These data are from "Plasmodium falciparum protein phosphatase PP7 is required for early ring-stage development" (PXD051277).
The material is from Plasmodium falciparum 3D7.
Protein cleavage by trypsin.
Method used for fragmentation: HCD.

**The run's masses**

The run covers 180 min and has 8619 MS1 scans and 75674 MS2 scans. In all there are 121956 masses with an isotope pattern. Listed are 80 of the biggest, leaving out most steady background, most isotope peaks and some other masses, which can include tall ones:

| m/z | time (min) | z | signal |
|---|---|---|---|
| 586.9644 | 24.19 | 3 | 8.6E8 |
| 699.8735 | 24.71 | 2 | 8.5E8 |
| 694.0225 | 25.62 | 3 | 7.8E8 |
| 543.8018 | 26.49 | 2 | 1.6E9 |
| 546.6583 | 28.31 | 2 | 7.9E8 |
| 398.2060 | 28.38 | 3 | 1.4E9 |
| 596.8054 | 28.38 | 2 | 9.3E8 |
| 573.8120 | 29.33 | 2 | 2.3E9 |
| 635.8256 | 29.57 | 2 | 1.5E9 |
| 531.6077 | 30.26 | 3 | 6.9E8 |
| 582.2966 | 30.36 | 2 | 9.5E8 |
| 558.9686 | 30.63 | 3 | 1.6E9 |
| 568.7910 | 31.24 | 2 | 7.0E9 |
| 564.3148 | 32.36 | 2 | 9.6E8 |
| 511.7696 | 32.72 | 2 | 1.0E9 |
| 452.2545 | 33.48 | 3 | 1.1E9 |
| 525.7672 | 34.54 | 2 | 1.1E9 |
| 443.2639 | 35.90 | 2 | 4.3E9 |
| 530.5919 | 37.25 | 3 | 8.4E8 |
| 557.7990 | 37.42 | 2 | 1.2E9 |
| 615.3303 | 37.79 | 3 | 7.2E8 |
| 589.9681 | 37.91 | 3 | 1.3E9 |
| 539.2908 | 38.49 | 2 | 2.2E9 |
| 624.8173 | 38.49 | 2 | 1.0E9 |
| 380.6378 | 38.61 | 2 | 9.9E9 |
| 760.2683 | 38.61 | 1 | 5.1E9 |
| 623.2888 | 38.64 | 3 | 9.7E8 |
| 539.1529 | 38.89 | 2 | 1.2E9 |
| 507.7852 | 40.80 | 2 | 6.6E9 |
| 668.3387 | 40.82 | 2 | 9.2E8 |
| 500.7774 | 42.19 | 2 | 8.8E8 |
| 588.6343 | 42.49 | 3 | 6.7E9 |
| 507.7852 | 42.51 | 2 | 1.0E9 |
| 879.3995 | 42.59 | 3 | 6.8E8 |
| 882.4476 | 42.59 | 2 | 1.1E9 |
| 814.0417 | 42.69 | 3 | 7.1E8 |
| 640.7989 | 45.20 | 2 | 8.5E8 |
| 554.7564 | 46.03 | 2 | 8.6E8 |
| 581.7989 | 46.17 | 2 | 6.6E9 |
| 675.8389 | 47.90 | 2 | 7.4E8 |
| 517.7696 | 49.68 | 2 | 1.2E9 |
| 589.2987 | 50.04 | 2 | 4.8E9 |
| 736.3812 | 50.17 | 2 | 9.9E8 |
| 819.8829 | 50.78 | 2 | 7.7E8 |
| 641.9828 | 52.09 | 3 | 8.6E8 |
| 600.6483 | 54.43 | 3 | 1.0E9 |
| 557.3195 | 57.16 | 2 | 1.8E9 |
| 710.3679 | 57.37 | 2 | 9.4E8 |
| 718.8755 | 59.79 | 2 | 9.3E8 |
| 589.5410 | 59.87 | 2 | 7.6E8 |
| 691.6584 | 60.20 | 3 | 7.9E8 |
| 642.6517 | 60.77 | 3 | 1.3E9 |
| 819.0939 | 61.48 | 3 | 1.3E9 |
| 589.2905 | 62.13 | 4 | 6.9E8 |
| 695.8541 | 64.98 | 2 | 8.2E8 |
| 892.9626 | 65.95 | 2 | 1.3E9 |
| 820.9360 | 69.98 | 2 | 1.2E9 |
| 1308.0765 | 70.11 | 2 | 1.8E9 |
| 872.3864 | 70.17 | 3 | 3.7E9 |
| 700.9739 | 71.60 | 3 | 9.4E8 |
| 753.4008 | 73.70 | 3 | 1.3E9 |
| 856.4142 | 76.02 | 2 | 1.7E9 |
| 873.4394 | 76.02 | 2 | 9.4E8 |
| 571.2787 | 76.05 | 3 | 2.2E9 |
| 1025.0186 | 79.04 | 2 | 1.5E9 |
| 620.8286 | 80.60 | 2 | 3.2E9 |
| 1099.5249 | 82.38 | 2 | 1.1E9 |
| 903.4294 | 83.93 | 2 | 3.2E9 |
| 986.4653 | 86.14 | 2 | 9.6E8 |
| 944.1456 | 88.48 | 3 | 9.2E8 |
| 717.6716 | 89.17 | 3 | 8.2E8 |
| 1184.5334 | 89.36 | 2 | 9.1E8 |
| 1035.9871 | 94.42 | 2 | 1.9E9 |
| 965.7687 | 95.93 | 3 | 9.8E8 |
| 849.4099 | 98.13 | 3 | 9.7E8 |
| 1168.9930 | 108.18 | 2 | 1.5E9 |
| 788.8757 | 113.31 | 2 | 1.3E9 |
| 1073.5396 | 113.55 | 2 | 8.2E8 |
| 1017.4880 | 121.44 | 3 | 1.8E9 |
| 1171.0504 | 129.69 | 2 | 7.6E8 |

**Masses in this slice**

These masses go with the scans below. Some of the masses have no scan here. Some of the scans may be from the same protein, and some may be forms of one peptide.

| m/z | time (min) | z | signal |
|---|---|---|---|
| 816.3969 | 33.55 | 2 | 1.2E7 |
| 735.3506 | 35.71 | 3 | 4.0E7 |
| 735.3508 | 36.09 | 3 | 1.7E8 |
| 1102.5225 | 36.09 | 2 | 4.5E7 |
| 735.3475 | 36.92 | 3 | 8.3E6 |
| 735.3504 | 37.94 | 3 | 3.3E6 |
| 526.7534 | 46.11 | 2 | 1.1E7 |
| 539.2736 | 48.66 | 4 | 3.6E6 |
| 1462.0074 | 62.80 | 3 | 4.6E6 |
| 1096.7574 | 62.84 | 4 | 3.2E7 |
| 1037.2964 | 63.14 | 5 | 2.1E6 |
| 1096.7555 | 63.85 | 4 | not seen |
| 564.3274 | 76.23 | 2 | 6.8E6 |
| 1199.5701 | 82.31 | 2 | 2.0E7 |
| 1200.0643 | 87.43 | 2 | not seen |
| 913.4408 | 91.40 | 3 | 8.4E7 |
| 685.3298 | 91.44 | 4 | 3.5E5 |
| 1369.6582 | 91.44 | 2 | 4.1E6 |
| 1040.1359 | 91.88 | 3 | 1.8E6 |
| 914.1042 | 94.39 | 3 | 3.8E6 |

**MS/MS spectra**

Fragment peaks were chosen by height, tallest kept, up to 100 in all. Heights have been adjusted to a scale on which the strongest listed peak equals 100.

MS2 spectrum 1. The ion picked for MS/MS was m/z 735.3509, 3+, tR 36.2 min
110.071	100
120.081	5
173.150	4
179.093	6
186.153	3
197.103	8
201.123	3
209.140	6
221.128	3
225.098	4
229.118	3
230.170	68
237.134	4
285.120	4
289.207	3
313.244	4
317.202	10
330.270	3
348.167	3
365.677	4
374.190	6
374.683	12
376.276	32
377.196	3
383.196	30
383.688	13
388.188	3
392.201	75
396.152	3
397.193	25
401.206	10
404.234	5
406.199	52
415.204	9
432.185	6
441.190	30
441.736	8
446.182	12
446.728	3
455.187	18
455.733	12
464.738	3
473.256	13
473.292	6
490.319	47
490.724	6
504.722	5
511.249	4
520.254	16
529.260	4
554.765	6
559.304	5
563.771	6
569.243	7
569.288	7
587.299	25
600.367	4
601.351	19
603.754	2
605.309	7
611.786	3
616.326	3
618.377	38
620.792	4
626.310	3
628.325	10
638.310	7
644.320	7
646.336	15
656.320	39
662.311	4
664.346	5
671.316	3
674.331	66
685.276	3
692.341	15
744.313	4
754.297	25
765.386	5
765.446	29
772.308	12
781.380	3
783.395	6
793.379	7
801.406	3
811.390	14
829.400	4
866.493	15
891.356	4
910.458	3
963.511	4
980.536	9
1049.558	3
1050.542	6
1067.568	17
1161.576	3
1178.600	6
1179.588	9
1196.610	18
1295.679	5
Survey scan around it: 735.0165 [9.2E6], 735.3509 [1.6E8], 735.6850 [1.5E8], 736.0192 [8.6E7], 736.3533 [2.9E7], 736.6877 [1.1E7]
Candidate peptides: {"[+229.1629]-SSS[+79.9663]NSHVESNTFQNK[+229.1629]": "90%"}
Peak assignments:
immonium H	110.07
immonium F	120.08
int. SH-CO	197.10
int. VE-CO	201.12
int. HV-CO	209.14
int. SH	225.10
int. VE	229.12
cleaved tag	230.17
int. HV	237.13
a1	289.21
b1	317.20
y1	376.28
b2	404.23
b6-H3PO4^2+	406.20
b6-H2O^2+	446.18
b6^2+	455.19
b7-H3PO4^2+	455.73
b3-H3PO4	473.26
y2-NH3	473.29
y2	490.32
b7^2+	504.72
b8-H3PO4^2+	520.25
b9-H3PO4^2+	563.77
b8^2+	569.24
b4-H3PO4	587.30
y3-H2O	600.37
y3-NH3	601.35
b9-H2O^2+	603.75
y3	618.38
b10-H3PO4^2+	620.79
b11-H3PO4^2+	671.32
b5-H3PO4	674.33
b4	685.28
a5	744.31
b5-H2O	754.30
y4	765.45
b5	772.31
b6-H3PO4	811.39
y5	866.49
b6-H2O	891.36
b7-H3PO4	910.46
y6-NH3	963.51
y6	980.54
y7-H2O	1049.56
y7-NH3	1050.54
y7	1067.57
y8-H2O	1178.60
y8-NH3	1179.59
y8	1196.61
y9	1295.68

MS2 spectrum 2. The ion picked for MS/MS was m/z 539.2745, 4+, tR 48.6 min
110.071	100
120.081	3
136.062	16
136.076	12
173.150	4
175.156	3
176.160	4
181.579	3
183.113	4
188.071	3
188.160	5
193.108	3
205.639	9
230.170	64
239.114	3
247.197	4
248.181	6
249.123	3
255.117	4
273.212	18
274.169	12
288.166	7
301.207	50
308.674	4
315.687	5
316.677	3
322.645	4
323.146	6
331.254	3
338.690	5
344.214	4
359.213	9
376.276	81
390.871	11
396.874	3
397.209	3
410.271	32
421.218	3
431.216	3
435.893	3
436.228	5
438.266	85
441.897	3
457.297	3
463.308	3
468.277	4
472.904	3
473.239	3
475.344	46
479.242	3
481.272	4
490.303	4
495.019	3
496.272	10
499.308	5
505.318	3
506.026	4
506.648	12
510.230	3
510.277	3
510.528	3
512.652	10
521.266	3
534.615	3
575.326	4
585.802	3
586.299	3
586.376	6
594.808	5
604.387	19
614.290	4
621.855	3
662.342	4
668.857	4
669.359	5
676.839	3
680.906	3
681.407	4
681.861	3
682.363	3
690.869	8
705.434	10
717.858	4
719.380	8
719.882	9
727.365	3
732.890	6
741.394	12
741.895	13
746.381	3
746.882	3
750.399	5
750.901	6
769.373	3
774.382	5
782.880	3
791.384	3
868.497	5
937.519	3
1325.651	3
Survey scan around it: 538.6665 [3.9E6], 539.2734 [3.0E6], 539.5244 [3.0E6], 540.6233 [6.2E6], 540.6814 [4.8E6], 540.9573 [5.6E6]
Candidate peptides: {"[+229.1629]-AHHTGERTS[+79.9663]YTEVK[+229.1629]": "75%", "[+229.1629]-AHHTGERT[+79.9663]SYTEVK[+229.1629]": "25%"}
Too few site-determining ions to place the modification firmly.
Peak assignments, taking the likeliest candidate:
immonium H	110.07
immonium Y	136.08
cleaved tag	230.17
int. HT	239.11
a1	273.21
b3^2+	288.17
b1	301.21
b4^2+	338.69
y4-H2O^2+	344.21
y1	376.28
a2	410.27
b2	438.27
y2	475.34
b3	575.33
y3-H2O	586.38
b9-H3PO4^2+	594.81
y3	604.39
y10-H3PO4^2+	690.87
y4	705.43
y11-H3PO4^2+	741.39
y11-H3PO4^2+ iso1	741.90
b12-H3PO4^2+	791.38
y5	868.50
y6-H3PO4	937.52

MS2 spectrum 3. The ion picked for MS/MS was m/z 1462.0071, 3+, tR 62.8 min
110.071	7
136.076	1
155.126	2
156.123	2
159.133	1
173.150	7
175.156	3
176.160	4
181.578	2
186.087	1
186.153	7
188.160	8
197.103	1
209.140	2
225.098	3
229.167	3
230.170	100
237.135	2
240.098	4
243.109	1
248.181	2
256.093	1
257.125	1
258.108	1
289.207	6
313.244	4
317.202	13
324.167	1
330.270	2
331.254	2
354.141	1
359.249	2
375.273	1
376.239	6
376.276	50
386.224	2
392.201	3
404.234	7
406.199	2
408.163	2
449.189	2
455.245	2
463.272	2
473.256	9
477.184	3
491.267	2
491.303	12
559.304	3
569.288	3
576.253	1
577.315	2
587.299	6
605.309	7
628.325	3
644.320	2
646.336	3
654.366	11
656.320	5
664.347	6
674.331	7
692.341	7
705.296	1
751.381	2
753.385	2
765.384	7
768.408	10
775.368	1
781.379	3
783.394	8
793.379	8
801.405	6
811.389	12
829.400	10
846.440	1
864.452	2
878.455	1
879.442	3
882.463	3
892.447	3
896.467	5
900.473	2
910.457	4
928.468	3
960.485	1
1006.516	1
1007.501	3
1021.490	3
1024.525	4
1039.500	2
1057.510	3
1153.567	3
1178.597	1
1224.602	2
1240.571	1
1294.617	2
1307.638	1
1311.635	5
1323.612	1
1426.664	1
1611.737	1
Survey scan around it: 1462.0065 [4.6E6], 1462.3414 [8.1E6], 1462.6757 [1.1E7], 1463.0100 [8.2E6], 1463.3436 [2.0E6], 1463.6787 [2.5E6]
Relative to scan 1, this peptide measures about 2179.97 Da heavier. The peaks in common include that scan's b1, b2 and y1.
Candidate peptides: {"[+229.1629]-SSSNSHVES[+79.9663]NTFQNK[+229.1629]EETEVNADSAEQQNYDK[+229.1629]": "70%", "[+229.1629]-SSSNSHVESNT[+79.9663]FQNK[+229.1629]EETEVNADSAEQQNYDK[+229.1629]": "15%", "[+229.1629]-SSSNSHVESNTFQNK[+229.1629]EET[+79.9663]EVNADSAEQQNYDK[+229.1629]": "15%"}
Too few site-determining ions to place the modification firmly.
Peak assignments, taking the likeliest candidate:
immonium H	110.07
immonium Y	136.08
int. NA	186.09
int. SH-CO	197.10
int. HV-CO	209.14
int. SH	225.10
cleaved tag	230.17
int. HV	237.14
int. EQ-H2O	240.10
int. QN	243.11
int. QQ	257.13
int. EQ	258.11
a1	289.21
b1	317.20
int. SHV	324.17
y1-NH3	359.25
a2	376.24
y1	376.28
b2-H2O	386.22
b2	404.23
b6-H2O^2+	406.20
a3	463.27
b3-H2O	473.26
b3	491.27
y2	491.30
a4	577.32
b4-H2O	587.30
b4	605.31
y3	654.37
y9^2+	656.32
a5	664.35
b5-H2O	674.33
b5	692.34
y4-NH3	751.38
y4	768.41
a6	801.41
b6-H2O	811.39
b6	829.40
y5-H2O	878.46
y5-NH3	879.44
y5	896.47
a7	900.47
b7-H2O	910.46
b7	928.47
y6-H2O	1006.52
y6-NH3	1007.50
y6	1024.53
b8-H2O	1039.50
b8	1057.51
y7	1153.57
y8	1224.60
b10-H3PO4	1240.57
y9-NH3	1294.62
y9	1311.64
y10	1426.66
y12	1611.74

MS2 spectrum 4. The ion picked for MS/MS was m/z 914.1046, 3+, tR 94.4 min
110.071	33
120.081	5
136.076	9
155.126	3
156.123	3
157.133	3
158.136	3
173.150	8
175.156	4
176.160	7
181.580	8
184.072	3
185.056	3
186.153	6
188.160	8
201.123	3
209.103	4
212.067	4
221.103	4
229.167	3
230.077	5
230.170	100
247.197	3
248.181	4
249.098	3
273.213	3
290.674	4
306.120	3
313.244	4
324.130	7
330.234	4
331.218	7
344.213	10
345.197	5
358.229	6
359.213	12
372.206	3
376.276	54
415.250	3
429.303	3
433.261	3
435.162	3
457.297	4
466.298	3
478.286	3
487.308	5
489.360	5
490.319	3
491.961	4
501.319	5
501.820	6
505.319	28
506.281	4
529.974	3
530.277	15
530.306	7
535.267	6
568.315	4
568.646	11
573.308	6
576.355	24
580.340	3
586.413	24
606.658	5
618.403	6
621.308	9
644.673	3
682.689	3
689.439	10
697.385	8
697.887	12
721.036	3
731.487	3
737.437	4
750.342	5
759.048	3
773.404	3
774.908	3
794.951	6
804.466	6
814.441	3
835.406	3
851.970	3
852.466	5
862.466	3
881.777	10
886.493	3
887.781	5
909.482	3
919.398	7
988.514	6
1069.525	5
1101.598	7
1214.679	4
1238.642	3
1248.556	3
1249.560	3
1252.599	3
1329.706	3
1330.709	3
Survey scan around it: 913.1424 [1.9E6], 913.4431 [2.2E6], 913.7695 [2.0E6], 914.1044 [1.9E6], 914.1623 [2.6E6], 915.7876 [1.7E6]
Candidate peptides: {"[+229.1629]-EFDSNDIT[+79.9663]N[+0.9840]YNDRNIIEK[+229.1629] as its M+1 isotope": "35%", "[+229.1629]-EFDS[+79.9663]NDITNYNDRNIIEK[+229.1629] as its M+2 isotope": "25%", "[+229.1629]-EFDSN[+0.9840]DIT[+79.9663]NYNDRNIIEK[+229.1629] as its M+1 isotope": "15%", "[+229.1629]-EFDSNDIT[+79.9663]NYNDRNIIEK[+229.1629] as its M+2 isotope": "10%"}
Peak assignments, taking the likeliest candidate:
immonium F	120.08
immonium Y	136.08
cleaved tag	230.17
a1	331.22
b1	359.21
y1	376.28
a2	478.29
y2-H2O	487.31
y6^2+	501.32
y6^2+ iso1	501.82
y2	505.32
b2	506.28
y3	618.40
b3	621.31
y9^2+	697.39
y9^2+ iso1	697.89
y4	731.49
b6-H2O	919.40
b9-H3PO4	1248.56
b9-H3PO4 iso1	1249.56

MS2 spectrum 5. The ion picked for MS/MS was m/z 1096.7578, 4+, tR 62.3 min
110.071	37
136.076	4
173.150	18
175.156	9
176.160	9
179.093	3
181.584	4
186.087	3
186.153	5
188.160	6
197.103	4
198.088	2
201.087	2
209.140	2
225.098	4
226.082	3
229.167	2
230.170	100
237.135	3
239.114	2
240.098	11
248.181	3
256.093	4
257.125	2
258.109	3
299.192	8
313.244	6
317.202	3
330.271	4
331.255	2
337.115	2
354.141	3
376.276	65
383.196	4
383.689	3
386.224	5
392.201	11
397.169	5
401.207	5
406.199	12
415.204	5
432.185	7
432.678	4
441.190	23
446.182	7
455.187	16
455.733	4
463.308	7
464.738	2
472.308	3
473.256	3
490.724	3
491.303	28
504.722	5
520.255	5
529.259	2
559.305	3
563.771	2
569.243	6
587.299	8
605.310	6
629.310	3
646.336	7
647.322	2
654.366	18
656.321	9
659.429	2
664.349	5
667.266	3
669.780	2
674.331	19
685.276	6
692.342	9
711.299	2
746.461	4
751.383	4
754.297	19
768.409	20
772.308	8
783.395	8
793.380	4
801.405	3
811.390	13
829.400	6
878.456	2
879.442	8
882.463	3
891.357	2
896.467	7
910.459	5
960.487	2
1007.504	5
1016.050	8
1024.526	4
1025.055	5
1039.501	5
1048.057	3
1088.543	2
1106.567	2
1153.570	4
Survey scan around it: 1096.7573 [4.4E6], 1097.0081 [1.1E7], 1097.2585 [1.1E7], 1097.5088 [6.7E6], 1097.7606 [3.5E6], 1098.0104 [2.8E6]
Compared with scan 1, the neutral mass is about 2179.97 Da heavier. Recurring here: that scan's b4, b5, b6^2+, b7^2+, b8^2+ and y1.
Candidate peptides: {"[+229.1629]-S[+79.9663]SSNSHVESNTFQNK[+229.1629]EETEVNADSAEQQNYDK[+229.1629]": "60%", "[+229.1629]-SS[+79.9663]SNSHVESNTFQNK[+229.1629]EETEVNADSAEQQNYDK[+229.1629]": "35%"}
Too few site-determining ions to place the modification firmly.
Peak assignments, taking the likeliest candidate:
immonium H	110.07
immonium Y	136.08
int. NA	186.09
int. SH-CO	197.10
int. AE	201.09
int. HV-CO	209.14
int. SH	225.10
cleaved tag	230.17
int. HV	237.14
int. EQ-H2O	240.10
int. QQ	257.13
int. EQ	258.11
y1	376.28
b2-H3PO4	386.22
b1	397.17
b6-H3PO4^2+	406.20
b6-H2O^2+	446.18
b6^2+	455.19
b7-H3PO4^2+	455.73
int. NK[+229.1629]	472.31
b3-H3PO4	473.26
y2	491.30
b7^2+	504.72
b8-H3PO4^2+	520.26
b9-H3PO4^2+	563.77
b8^2+	569.24
b4-H3PO4	587.30
y9-H2O^2+	647.32
y3	654.37
y9^2+	656.32
b4-H2O	667.27
b10^2+	669.78
b5-H3PO4	674.33
b4	685.28
b11-H2O^2+	711.30
y4-NH3	751.38
b5-H2O	754.30
y4	768.41
b5	772.31
b6-H3PO4	811.39
y5-H2O	878.46
y5-NH3	879.44
b6-H2O	891.36
y5	896.47
b7-H3PO4	910.46
y6-NH3	1007.50
y6	1024.53
b8-H3PO4	1039.50
y7	1153.57

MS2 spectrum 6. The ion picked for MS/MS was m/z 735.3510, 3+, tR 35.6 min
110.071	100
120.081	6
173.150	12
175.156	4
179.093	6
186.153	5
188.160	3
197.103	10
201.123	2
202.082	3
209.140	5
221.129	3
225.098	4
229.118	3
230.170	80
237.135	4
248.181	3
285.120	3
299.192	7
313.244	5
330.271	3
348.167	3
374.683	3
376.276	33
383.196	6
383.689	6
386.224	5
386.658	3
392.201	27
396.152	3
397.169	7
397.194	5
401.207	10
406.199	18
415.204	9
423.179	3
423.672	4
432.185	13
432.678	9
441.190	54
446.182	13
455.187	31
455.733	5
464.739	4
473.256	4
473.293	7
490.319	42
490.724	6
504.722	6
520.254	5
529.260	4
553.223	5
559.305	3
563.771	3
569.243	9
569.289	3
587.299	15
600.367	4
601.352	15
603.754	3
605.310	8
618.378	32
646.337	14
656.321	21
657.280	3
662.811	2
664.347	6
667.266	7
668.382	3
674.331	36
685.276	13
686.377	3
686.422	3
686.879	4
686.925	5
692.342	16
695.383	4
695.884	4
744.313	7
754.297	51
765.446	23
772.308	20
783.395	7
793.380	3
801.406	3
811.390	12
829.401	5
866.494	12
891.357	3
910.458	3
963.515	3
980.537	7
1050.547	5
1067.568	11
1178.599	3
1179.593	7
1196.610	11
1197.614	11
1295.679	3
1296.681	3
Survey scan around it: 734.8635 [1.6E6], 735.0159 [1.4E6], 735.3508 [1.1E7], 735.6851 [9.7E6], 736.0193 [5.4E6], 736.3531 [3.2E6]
Same precursor as scan 1. A modification may sit on another residue here, which would move the fragments between the two sites. The peaks in common include that scan's y2, y3, y4, y5, y6, y7, y8 and y9.
Candidate peptides: {"[+229.1629]-S[+79.9663]SSNSHVESNTFQNK[+229.1629]": "98%"}
Peak assignments:
immonium H	110.07
immonium F	120.08
int. SH-CO	197.10
int. VE-CO	201.12
int. SN	202.08
int. HV-CO	209.14
int. SH	225.10
int. VE	229.12
cleaved tag	230.17
int. HV	237.14
y1	376.28
b2-H3PO4	386.22
b1	397.17
b6-H3PO4^2+	406.20
b6-H2O^2+	446.18
b6^2+	455.19
b7-H3PO4^2+	455.73
b3-H3PO4	473.26
y2-NH3	473.29
y2	490.32
b7^2+	504.72
b8-H3PO4^2+	520.25
b3-H2O	553.22
b9-H3PO4^2+	563.77
b8^2+	569.24
b4-H3PO4	587.30
y3-H2O	600.37
y3-NH3	601.35
b9-H2O^2+	603.75
y3	618.38
a4	657.28
b4-H2O	667.27
b5-H3PO4	674.33
b4	685.28
a5	744.31
b5-H2O	754.30
y4	765.45
b5	772.31
b6-H3PO4	811.39
y5	866.49
b6-H2O	891.36
b7-H3PO4	910.46
y6-NH3	963.52
y6	980.54
y7-NH3	1050.55
y7	1067.57
y8-H2O	1178.60
y8-NH3	1179.59
y8	1196.61
y8 iso1	1197.61
y9	1295.68
y9 iso1	1296.68

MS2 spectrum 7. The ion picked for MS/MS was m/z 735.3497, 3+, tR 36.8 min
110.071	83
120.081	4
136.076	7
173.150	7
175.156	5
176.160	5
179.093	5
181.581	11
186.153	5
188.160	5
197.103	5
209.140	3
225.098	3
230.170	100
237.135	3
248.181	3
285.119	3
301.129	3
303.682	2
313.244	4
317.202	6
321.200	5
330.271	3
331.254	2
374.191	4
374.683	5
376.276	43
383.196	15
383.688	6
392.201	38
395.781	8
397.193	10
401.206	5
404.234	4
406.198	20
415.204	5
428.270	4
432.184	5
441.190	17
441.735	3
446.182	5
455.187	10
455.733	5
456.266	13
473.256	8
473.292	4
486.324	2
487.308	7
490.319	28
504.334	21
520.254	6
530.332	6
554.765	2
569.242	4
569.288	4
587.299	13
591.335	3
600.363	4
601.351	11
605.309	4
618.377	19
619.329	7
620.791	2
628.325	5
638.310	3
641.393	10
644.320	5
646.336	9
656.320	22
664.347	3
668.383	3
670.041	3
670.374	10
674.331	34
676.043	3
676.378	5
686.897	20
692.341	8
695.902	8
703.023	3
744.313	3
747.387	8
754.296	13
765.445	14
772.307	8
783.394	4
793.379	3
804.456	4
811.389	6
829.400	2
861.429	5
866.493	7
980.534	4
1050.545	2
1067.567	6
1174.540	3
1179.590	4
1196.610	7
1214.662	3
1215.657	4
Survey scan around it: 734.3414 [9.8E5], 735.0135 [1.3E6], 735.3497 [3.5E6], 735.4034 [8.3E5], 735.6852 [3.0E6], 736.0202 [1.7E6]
Same precursor as scan 1. Shared peaks include that scan's y1, y2, y3, y4, y5, y6, y7 and y8.
Candidate peptides: {"[+229.1629]-SSS[+79.9663]NSHVESNTFQNK[+229.1629]": "70%", "[+229.1629]-SSSNS[+79.9663]HVESNTFQNK[+229.1629]": "25%"}
Too few site-determining ions to place the modification firmly.
Peak assignments, taking the likeliest candidate:
immonium H	110.07
immonium F	120.08
int. SH-CO	197.10
int. HV-CO	209.14
int. SH	225.10
cleaved tag	230.17
int. HV	237.14
b1	317.20
y1	376.28
b2	404.23
b6-H3PO4^2+	406.20
b6-H2O^2+	446.18
b6^2+	455.19
b7-H3PO4^2+	455.73
b3-H3PO4	473.26
y2-NH3	473.29
y2	490.32
b8-H3PO4^2+	520.25
b8^2+	569.24
b4-H3PO4	587.30
y3-H2O	600.36
y3-NH3	601.35
y3	618.38
b10-H3PO4^2+	620.79
b5-H3PO4	674.33
a5	744.31
b5-H2O	754.30
y4	765.45
b5	772.31
b6-H3PO4	811.39
y5	866.49
y6	980.53
y7-NH3	1050.55
y7	1067.57
y8-NH3	1179.59
y8	1196.61

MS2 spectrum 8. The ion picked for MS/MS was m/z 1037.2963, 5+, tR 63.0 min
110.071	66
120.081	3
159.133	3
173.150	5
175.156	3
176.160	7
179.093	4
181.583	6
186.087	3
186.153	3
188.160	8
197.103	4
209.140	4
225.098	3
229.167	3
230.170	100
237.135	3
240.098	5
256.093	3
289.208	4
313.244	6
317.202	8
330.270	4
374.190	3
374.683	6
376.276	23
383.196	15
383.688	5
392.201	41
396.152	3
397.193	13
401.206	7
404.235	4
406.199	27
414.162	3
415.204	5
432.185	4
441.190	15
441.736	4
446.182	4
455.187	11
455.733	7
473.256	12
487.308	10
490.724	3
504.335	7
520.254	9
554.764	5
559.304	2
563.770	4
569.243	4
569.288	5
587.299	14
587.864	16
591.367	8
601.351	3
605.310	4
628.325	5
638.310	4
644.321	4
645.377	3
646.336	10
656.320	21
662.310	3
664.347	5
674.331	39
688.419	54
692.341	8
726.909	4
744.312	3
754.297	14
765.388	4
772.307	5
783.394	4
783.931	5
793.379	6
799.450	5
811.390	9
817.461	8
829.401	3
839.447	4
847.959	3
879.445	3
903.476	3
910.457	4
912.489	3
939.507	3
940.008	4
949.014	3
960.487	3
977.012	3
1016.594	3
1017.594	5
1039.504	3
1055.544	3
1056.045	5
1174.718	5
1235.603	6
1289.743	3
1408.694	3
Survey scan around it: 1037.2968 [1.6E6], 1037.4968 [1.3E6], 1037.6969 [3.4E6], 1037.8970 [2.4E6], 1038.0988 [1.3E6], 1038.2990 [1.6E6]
Compared with scan 6, the neutral mass is about 2978.41 Da heavier. Shared peaks include scan 6's b5, b6^2+, b8^2+ and y1.
Candidate peptides: {"[+229.1629]-SSS[+79.9663]NSHVESNTFQNK[+229.1629]EETEVNADSAEQQNYDK[+229.1629]EPSQK[+229.1629]": "85%", "[+229.1629]-SSSNS[+79.9663]HVESNTFQNK[+229.1629]EETEVNADSAEQQNYDK[+229.1629]EPSQK[+229.1629]": "10%"}
Too few site-determining ions to place the modification firmly.
Peak assignments, taking the likeliest candidate:
immonium H	110.07
immonium F	120.08
int. NA	186.09
int. SH-CO	197.10
int. HV-CO	209.14
int. SH	225.10
cleaved tag	230.17
int. HV	237.14
a1	289.21
b1	317.20
y1	376.28
b2	404.24
b6-H3PO4^2+	406.20
b6-H2O^2+	446.18
b6^2+	455.19
b7-H3PO4^2+	455.73
b3-H3PO4	473.26
y2-NH3	487.31
y2	504.34
b8-H3PO4^2+	520.25
b9-H3PO4^2+	563.77
b8^2+	569.24
b4-H3PO4	587.30
y6^2+	587.86
y3	591.37
int. NK[+229.1629]E	601.35
y7^2+	645.38
b5-H3PO4	674.33
y4	688.42
y8^2+	726.91
a5	744.31
b5-H2O	754.30
b5	772.31
y9^2+	783.93
y5-H2O	799.45
b6-H3PO4	811.39
y5	817.46
y10-NH3^2+	839.45
y10^2+	847.96
y11-NH3^2+	903.48
b7-H3PO4	910.46
b8-H3PO4	1039.50
y14^2+	1055.54
y14^2+ iso1	1056.05
y6	1174.72
y7	1289.74

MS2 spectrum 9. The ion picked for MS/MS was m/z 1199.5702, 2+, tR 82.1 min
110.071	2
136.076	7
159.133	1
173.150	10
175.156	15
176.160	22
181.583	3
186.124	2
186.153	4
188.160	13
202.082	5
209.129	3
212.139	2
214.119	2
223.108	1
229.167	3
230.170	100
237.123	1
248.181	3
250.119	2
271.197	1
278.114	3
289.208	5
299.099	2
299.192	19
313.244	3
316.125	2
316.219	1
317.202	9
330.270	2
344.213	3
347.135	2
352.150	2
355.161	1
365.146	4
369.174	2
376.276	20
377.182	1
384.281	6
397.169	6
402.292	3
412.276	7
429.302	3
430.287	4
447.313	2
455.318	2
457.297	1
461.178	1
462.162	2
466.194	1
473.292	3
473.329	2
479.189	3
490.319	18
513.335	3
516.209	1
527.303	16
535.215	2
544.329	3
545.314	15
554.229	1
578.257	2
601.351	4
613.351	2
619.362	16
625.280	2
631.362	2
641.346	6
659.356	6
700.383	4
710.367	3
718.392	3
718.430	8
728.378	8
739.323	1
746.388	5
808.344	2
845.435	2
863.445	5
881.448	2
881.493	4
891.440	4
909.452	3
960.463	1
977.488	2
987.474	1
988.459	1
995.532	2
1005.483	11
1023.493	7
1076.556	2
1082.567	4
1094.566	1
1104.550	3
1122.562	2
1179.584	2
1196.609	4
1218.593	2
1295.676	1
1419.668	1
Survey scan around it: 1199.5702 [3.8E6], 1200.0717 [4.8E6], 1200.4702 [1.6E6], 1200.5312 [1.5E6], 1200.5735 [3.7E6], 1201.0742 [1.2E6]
Candidate peptides: {"[+229.1629]-S[+79.9663]LDNSYNVNSNYVENK[+229.1629]": "95%"}
Peak assignments:
immonium Y	136.08
cleaved tag	230.17
int. NSN	316.13
int. NSY-H2O	347.14
int. NSY	365.15
a1	369.17
y1	376.28
int. YNV	377.18
b1	397.17
b2-H3PO4	412.28
y2-NH3	473.29
int. NSYN	479.19
y2	490.32
b3-H3PO4	527.30
y3-H2O	601.35
y3	619.36
b3	625.28
b4-H3PO4	641.35
y4	718.43
b5-H3PO4	728.38
b4	739.32
b5-H2O	808.34
y5	881.49
b6-H3PO4	891.44
y6	995.53
b7-H3PO4	1005.48
y7	1082.57
b8-H3PO4	1104.55
y8-NH3	1179.58
y8	1196.61
b9-H3PO4	1218.59
y9	1295.68
b11-H3PO4	1419.67

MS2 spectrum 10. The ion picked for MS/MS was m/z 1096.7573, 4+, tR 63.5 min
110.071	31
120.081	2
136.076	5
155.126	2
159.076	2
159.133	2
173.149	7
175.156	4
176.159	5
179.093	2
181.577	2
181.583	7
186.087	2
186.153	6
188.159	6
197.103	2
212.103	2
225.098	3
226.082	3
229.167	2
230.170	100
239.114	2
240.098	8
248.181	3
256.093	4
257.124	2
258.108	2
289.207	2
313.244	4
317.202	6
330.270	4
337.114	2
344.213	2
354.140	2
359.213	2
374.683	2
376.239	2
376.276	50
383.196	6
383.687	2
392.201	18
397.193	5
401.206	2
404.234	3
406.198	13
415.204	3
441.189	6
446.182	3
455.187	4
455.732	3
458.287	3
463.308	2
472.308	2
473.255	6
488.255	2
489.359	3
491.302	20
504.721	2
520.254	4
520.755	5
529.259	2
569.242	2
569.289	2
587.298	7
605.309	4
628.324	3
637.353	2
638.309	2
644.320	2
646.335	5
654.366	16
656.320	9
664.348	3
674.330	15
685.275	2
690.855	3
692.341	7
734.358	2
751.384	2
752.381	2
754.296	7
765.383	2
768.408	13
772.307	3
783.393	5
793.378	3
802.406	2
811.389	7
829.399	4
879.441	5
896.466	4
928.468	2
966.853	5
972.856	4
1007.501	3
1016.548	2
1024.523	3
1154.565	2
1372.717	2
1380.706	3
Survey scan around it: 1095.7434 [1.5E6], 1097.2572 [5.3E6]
Relative to scan 8, the neutral mass is about 798.45 Da lighter. Recurring here: scan 8's b1, b2, b5, b6^2+, b8^2+ and y1. Moved by the same mass, divided by the ion's charge: scan 8's y7 to 491.30 (y2 here), y14^2+ to 656.32 (y9^2+ here).
Candidate peptides: {"[+229.1629]-SSS[+79.9663]NSHVESNTFQNK[+229.1629]EETEVNADSAEQQNYDK[+229.1629]": "80%"}
Peak assignments:
immonium H	110.07
immonium F	120.08
immonium Y	136.08
int. SA	159.08
int. NA	186.09
int. SH-CO	197.10
int. SH	225.10
cleaved tag	230.17
int. EQ-H2O	240.10
int. QQ	257.12
int. EQ	258.11
a1	289.21
b1	317.20
a2	376.24
y1	376.28
b2	404.23
b6-H3PO4^2+	406.20
b6-H2O^2+	446.18
b6^2+	455.19
b7-H3PO4^2+	455.73
int. NK[+229.1629]	472.31
b3-H3PO4	473.26
y2	491.30
b7^2+	504.72
b8-H3PO4^2+	520.25
b8-H3PO4^2+ iso1	520.76
b8^2+	569.24
b4-H3PO4	587.30
y3	654.37
y9^2+	656.32
b5-H3PO4	674.33
b4	685.28
y4-NH3	751.38
b5-H2O	754.30
y4	768.41
b5	772.31
b6-H3PO4	811.39
y5-NH3	879.44
y5	896.47
y6-NH3	1007.50
y6	1024.52

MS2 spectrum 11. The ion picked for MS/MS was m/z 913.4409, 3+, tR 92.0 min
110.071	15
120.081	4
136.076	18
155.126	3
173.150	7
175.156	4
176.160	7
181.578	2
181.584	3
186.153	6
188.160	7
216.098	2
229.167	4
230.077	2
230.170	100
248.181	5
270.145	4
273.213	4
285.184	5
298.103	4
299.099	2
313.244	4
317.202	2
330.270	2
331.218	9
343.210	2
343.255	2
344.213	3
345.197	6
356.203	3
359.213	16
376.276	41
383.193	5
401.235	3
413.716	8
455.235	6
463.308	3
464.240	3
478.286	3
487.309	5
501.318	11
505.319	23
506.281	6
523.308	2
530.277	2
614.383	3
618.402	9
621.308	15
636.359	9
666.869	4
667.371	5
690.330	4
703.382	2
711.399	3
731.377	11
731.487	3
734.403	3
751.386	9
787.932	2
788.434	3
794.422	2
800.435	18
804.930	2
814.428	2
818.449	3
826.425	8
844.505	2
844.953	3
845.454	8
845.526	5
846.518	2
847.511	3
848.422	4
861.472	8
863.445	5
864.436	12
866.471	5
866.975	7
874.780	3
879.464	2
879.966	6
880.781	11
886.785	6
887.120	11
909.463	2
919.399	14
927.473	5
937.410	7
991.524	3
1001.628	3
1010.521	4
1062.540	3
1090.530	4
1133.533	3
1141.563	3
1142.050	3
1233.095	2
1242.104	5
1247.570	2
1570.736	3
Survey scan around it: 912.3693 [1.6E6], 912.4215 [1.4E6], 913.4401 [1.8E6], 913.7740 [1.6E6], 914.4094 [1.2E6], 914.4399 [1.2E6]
Candidate peptides: {"[+229.1629]-EFDS[+79.9663]NDITNYNDRNIIEK[+229.1629]": "98%"}
Peak assignments:
immonium F	120.08
immonium Y	136.08
cleaved tag	230.17
a1	331.22
b1	359.21
y1	376.28
a2	478.29
y2-H2O	487.31
y6^2+	501.32
y2	505.32
b2	506.28
y3	618.40
b3	621.31
b4-H3PO4	690.33
y4	731.49
y11^2+	804.93
y5	845.53
y12^2+	861.47
prec-H3PO4^3+	880.78
b6-H3PO4	919.40
y6	1001.63
y15-H3PO4^2+	1010.52
b8-H3PO4	1133.53
y17-H3PO4^2+	1141.56
b9-H3PO4	1247.57

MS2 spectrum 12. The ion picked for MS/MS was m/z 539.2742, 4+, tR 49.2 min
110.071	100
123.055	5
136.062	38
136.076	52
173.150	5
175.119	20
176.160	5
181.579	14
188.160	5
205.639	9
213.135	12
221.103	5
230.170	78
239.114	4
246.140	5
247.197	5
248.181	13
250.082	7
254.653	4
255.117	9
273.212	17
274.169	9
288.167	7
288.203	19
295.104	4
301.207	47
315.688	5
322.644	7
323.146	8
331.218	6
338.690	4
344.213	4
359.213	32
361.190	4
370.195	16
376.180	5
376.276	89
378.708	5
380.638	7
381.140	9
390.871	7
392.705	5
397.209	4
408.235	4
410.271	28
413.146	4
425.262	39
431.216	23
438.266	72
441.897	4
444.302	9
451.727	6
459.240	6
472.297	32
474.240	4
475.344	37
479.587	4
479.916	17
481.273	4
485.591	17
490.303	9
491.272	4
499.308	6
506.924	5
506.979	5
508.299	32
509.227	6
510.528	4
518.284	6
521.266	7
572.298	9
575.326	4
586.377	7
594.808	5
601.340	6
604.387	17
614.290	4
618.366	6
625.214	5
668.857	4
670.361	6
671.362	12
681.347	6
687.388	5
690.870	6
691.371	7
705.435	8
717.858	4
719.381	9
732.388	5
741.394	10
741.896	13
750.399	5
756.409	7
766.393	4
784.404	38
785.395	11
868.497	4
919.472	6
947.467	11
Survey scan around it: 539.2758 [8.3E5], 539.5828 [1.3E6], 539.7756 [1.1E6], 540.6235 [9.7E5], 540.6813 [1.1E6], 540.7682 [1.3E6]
Candidate peptides: {"[+229.1629]-AHHTGERTS[+79.9663]YTEVK[+229.1629]": "60%", "[+229.1629]-AHHTGERT[+79.9663]SYTEVK[+229.1629]": "35%"}
Too few site-determining ions to place the modification firmly.
Peak assignments, taking the likeliest candidate:
immonium H	110.07
immonium Y	136.08
cleaved tag	230.17
a1	273.21
b3^2+	288.17
b1	301.21
b4^2+	338.69
y4-H2O^2+	344.21
y1	376.28
a2	410.27
b2	438.27
y2	475.34
b3	575.33
y3-H2O	586.38
b9-H3PO4^2+	594.81
y3	604.39
y10-H3PO4^2+	690.87
y10-H3PO4^2+ iso1	691.37
y4	705.44
y11-H3PO4^2+	741.39
y11-H3PO4^2+ iso1	741.90
y5	868.50

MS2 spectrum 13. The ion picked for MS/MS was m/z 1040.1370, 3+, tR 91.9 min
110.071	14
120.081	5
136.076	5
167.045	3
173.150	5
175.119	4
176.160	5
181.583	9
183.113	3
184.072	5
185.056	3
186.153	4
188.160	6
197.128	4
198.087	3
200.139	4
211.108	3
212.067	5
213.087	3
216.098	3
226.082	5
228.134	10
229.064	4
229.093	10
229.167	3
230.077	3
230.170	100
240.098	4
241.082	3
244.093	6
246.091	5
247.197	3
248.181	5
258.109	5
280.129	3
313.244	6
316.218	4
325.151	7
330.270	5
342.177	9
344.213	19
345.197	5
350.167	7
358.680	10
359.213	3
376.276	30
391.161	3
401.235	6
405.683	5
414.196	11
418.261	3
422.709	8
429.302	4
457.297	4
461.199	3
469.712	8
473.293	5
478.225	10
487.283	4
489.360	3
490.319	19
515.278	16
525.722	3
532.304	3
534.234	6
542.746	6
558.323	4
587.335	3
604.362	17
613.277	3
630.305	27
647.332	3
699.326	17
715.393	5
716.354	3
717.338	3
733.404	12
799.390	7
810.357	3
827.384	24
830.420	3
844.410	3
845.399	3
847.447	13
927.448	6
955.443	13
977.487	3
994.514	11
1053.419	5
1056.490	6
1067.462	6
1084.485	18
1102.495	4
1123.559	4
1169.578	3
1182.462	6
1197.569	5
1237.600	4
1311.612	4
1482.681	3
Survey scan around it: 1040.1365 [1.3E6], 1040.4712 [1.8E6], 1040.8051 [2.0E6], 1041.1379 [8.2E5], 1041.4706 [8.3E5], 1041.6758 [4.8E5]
Candidate peptides: {"[+229.1629]-NGNDS[+79.9663]QQEINNLNMNEFNENNK[+229.1629]": "99%"}
Peak assignments:
immonium F	120.08
int. IN-CO	200.14
int. NE-CO	216.10
int. NE-H2O	226.08
int. IN	228.13
int. NN	229.09
int. ND	230.08
cleaved tag	230.17
int. QE-H2O	240.10
int. NE	244.09
int. NM	246.09
int. QE	258.11
a1	316.22
int. INN	342.18
b1	344.21
y1	376.28
int. NEF	391.16
b2	401.24
y2-NH3	473.29
a3	487.28
y2	490.32
b3	515.28
y3-NH3	587.34
y3	604.36
b4-NH3	613.28
b4	630.31
b5-H3PO4	699.33
y4-H2O	715.39
y4	733.40
b6-H3PO4	827.38
y5-NH3	830.42
y5	847.45
b7-H3PO4	955.44
y6-NH3	977.49
y6	994.51
b7	1053.42
b8-H3PO4	1084.49
y7	1123.56
b8	1182.46
b9-H3PO4	1197.57
y8	1237.60
b10-H3PO4	1311.61
y10	1482.68

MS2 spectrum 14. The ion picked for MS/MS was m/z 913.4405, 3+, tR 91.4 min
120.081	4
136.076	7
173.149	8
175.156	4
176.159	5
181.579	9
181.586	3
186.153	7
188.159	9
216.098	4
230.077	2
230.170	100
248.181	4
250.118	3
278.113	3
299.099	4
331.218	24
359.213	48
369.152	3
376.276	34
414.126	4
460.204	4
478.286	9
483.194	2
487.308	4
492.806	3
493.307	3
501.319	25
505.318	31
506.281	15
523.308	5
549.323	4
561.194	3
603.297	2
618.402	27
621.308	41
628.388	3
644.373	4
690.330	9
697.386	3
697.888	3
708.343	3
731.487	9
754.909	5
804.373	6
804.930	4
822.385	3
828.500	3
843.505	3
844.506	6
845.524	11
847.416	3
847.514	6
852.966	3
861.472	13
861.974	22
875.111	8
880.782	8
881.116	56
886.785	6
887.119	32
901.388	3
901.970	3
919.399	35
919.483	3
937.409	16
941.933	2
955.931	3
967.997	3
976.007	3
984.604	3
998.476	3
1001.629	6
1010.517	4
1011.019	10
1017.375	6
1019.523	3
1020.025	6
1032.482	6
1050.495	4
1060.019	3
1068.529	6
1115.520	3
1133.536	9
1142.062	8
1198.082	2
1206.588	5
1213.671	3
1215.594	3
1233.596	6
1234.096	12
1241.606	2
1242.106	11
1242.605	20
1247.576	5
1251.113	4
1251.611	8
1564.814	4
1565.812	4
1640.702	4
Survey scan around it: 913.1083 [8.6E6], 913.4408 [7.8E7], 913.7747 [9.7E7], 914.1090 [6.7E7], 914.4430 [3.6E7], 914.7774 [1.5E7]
The same precursor as scan 11. Shared peaks include that scan's y2, y3, y4, y5, y6, y6^2+, y11^2+ and y12^2+.
Candidate peptides: {"[+229.1629]-EFDS[+79.9663]NDITNYNDRNIIEK[+229.1629]": "98%"}
Peak assignments:
immonium F	120.08
immonium Y	136.08
int. TN	216.10
int. ND	230.08
cleaved tag	230.17
int. NY-CO	250.12
int. NY	278.11
a1	331.22
b1	359.21
y1	376.28
a2	478.29
y2-H2O	487.31
y6-NH3^2+	492.81
y6-NH3^2+ iso1	493.31
y6^2+	501.32
y2	505.32
b2	506.28
b3-H2O	603.30
y3	618.40
b3	621.31
b4-H3PO4	690.33
y9^2+	697.39
y9^2+ iso1	697.89
y4	731.49
b5-H3PO4	804.37
y11^2+	804.93
y5-NH3	828.50
y5	845.52
y12-NH3^2+	852.97
y12^2+	861.47
y12^2+ iso1	861.97
prec-H3PO4^3+	880.78
b6-H3PO4	919.40
y14^2+	976.01
y6-NH3	984.60
y6	1001.63
y15-H3PO4^2+	1010.52
y15-H3PO4^2+ iso1	1011.02
b6	1017.38
b7-H3PO4	1032.48
y15-H2O^2+	1050.50
b8-H3PO4	1133.54
y8-NH3	1213.67
b9-H3PO4	1247.58

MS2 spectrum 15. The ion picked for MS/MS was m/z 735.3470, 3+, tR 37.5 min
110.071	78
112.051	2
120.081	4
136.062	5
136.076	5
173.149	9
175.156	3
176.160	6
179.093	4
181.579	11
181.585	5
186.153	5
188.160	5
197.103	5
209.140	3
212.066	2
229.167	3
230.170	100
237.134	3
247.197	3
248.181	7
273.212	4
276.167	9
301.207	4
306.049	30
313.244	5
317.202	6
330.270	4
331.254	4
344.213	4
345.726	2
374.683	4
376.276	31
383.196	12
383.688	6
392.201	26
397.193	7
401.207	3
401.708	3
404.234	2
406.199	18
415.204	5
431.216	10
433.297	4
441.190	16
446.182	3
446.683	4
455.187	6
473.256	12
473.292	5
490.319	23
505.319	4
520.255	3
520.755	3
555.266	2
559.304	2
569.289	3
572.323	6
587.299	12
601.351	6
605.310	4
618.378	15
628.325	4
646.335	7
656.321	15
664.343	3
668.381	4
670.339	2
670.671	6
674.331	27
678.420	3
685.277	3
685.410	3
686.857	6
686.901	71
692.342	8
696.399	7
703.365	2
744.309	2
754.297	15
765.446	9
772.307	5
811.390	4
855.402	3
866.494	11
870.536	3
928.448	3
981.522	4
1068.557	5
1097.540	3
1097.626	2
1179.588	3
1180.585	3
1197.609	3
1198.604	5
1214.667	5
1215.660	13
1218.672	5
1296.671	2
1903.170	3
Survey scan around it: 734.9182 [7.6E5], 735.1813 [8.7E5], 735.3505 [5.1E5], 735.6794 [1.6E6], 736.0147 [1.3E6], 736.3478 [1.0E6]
The same precursor as scan 1. The peaks in common include scan 1's b4, b5, b6^2+, y1, y2, y3, y4 and y5.
Candidate peptides: {"[+229.1629]-SSS[+79.9663]NSHVESNTFQNK[+229.1629]": "80%", "[+229.1629]-SSSNS[+79.9663]HVESNTFQNK[+229.1629]": "5%"}
Too few site-determining ions to place the modification firmly.
Peak assignments, taking the likeliest candidate:
immonium H	110.07
immonium F	120.08
cleaved tag	230.17
b1	317.20
y1	376.28
b2	404.23
b6-H3PO4^2+	406.20
b6-H2O^2+	446.18
b6^2+	455.19
b3-H3PO4	473.26
y2-NH3	473.29
y2	490.32
b8-H3PO4^2+	520.26
b8-H3PO4^2+ iso1	520.76
b4-H3PO4	587.30
y3-NH3	601.35
y3	618.38
b5-H3PO4	674.33
b4	685.28
a5	744.31
b5-H2O	754.30
y4	765.45
b5	772.31
b6-H3PO4	811.39
y5	866.49
y8-NH3	1179.59
y8-NH3 iso1	1180.59

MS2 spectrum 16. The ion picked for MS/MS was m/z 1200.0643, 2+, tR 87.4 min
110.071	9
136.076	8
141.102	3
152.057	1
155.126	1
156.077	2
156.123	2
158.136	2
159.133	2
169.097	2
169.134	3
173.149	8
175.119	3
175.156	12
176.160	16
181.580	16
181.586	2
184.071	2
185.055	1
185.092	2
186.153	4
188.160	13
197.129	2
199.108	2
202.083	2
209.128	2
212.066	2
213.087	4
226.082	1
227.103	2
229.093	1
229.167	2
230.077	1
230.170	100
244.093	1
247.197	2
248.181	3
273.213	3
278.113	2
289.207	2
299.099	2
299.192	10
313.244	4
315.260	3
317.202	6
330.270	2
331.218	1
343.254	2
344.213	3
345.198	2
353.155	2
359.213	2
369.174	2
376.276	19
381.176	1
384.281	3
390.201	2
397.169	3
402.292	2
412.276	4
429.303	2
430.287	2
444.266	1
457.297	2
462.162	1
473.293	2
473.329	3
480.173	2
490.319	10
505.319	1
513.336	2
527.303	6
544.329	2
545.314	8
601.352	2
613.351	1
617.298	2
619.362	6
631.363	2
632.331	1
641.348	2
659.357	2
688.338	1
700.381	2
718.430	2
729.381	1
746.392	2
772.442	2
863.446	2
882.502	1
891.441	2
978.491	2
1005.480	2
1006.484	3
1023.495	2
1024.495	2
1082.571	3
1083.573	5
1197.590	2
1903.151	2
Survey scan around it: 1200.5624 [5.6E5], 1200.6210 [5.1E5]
Candidate peptides: {"[+229.1629]-SLDNSYNVN[+0.9840]S[+79.9663]NYVENK[+229.1629]": "25%", "[+229.1629]-SLDNSYNVNS[+79.9663]N[+0.9840]YVENK[+229.1629]": "25%", "[+229.1629]-SLDNSYNVNS[+79.9663]NYVENK[+229.1629] as its M+1 isotope": "15%", "[+229.1629]-SLDNS[+79.9663]YNVNSNYVENK[+229.1629] as its M+1 isotope": "10%"}
Peak assignments, taking the likeliest candidate:
immonium Y	136.08
cleaved tag	230.17
a1	289.21
b1	317.20
y1	376.28
a2	402.29
b2-H2O	412.28
b2	430.29
y2-NH3	473.29
int. DNSY	480.17
y2	490.32
b3-H2O	527.30
b3	545.31
y3-H2O	601.35
y3	619.36
a4	631.36
b4-H2O	641.35
b4	659.36
y4	718.43
b5	746.39
b6-H2O	891.44
b7-H2O	1005.48
b7	1023.50
b7 iso1	1024.50

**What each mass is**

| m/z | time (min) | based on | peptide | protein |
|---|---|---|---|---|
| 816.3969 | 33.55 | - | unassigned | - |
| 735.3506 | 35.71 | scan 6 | [+229.1629]-S[+79.9663]SSNSHVESNTFQNK[+229.1629] | Uncharacterized protein (Q8IDG9) |
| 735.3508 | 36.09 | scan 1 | [+229.1629]-SSS[+79.9663]NSHVESNTFQNK[+229.1629] | Uncharacterized protein (Q8IDG9) |
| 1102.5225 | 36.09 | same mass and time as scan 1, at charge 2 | [+229.1629]-SSS[+79.9663]NSHVESNTFQNK[+229.1629] | Uncharacterized protein (Q8IDG9) |
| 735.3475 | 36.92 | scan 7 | [+229.1629]-SSS[+79.9663]NSHVESNTFQNK[+229.1629] (site uncertain) | Uncharacterized protein (Q8IDG9) |
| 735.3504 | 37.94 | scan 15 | [+229.1629]-SSS[+79.9663]NSHVESNTFQNK[+229.1629] (site uncertain) | Uncharacterized protein (Q8IDG9) |
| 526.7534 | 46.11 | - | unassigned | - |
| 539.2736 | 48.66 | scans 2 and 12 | [+229.1629]-AHHTGERTS[+79.9663]YTEVK[+229.1629] (site uncertain) | Uncharacterized protein (Q8IDG9) |
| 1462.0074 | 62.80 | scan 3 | [+229.1629]-SSSNSHVES[+79.9663]NTFQNK[+229.1629]EETEVNADSAEQQNYDK[+229.1629] (site uncertain) | Uncharacterized protein (Q8IDG9) |
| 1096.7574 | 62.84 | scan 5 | [+229.1629]-S[+79.9663]SSNSHVESNTFQNK[+229.1629]EETEVNADSAEQQNYDK[+229.1629] (site uncertain) | Uncharacterized protein (Q8IDG9) |
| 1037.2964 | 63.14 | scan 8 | [+229.1629]-SSS[+79.9663]NSHVESNTFQNK[+229.1629]EETEVNADSAEQQNYDK[+229.1629]EPSQK[+229.1629] (site uncertain) | Uncharacterized protein (Q8IDG9) |
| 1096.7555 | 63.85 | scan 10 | [+229.1629]-SSS[+79.9663]NSHVESNTFQNK[+229.1629]EETEVNADSAEQQNYDK[+229.1629] (uncertain) | Uncharacterized protein (Q8IDG9), if the peptide is right |
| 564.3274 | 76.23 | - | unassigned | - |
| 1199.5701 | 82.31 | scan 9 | [+229.1629]-S[+79.9663]LDNSYNVNSNYVENK[+229.1629] | Uncharacterized protein (O97243) |
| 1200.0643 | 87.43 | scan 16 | [+229.1629]-SLDNSYNVN[+0.9840]S[+79.9663]NYVENK[+229.1629] (only a guess) | Uncharacterized protein (O97243), if the peptide is right |
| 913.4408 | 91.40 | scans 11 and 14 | [+229.1629]-EFDS[+79.9663]NDITNYNDRNIIEK[+229.1629] | Uncharacterized protein (O97243) |
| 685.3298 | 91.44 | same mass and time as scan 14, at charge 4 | [+229.1629]-EFDS[+79.9663]NDITNYNDRNIIEK[+229.1629] | Uncharacterized protein (O97243) |
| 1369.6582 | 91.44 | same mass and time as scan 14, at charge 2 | [+229.1629]-EFDS[+79.9663]NDITNYNDRNIIEK[+229.1629] | Uncharacterized protein (O97243) |
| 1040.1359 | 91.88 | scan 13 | [+229.1629]-NGNDS[+79.9663]QQEINNLNMNEFNENNK[+229.1629] | Uncharacterized protein (O97243) |
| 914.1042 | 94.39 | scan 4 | [+229.1629]-EFDSNDIT[+79.9663]N[+0.9840]YNDRNIIEK[+229.1629] as its M+1 isotope (modification uncertain) | Uncharacterized protein (O97243) |

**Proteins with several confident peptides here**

- Scans 1, 2, 3, 5, 6, 7, 8, 12 and 15: 4 peptides of Uncharacterized protein (PF3D7_1353100, Q8IDG9). These scans cover residues 104-117 and 121-157 of its 285 residues. Scan 10 may belong here too.
- Scans 4, 9, 11, 13 and 14: 3 peptides of Uncharacterized protein (PF3D7_0306100, O97243). These scans cover residues 68-89, 377-392 and 469-486 of its 628 residues. Scan 16 may belong here too.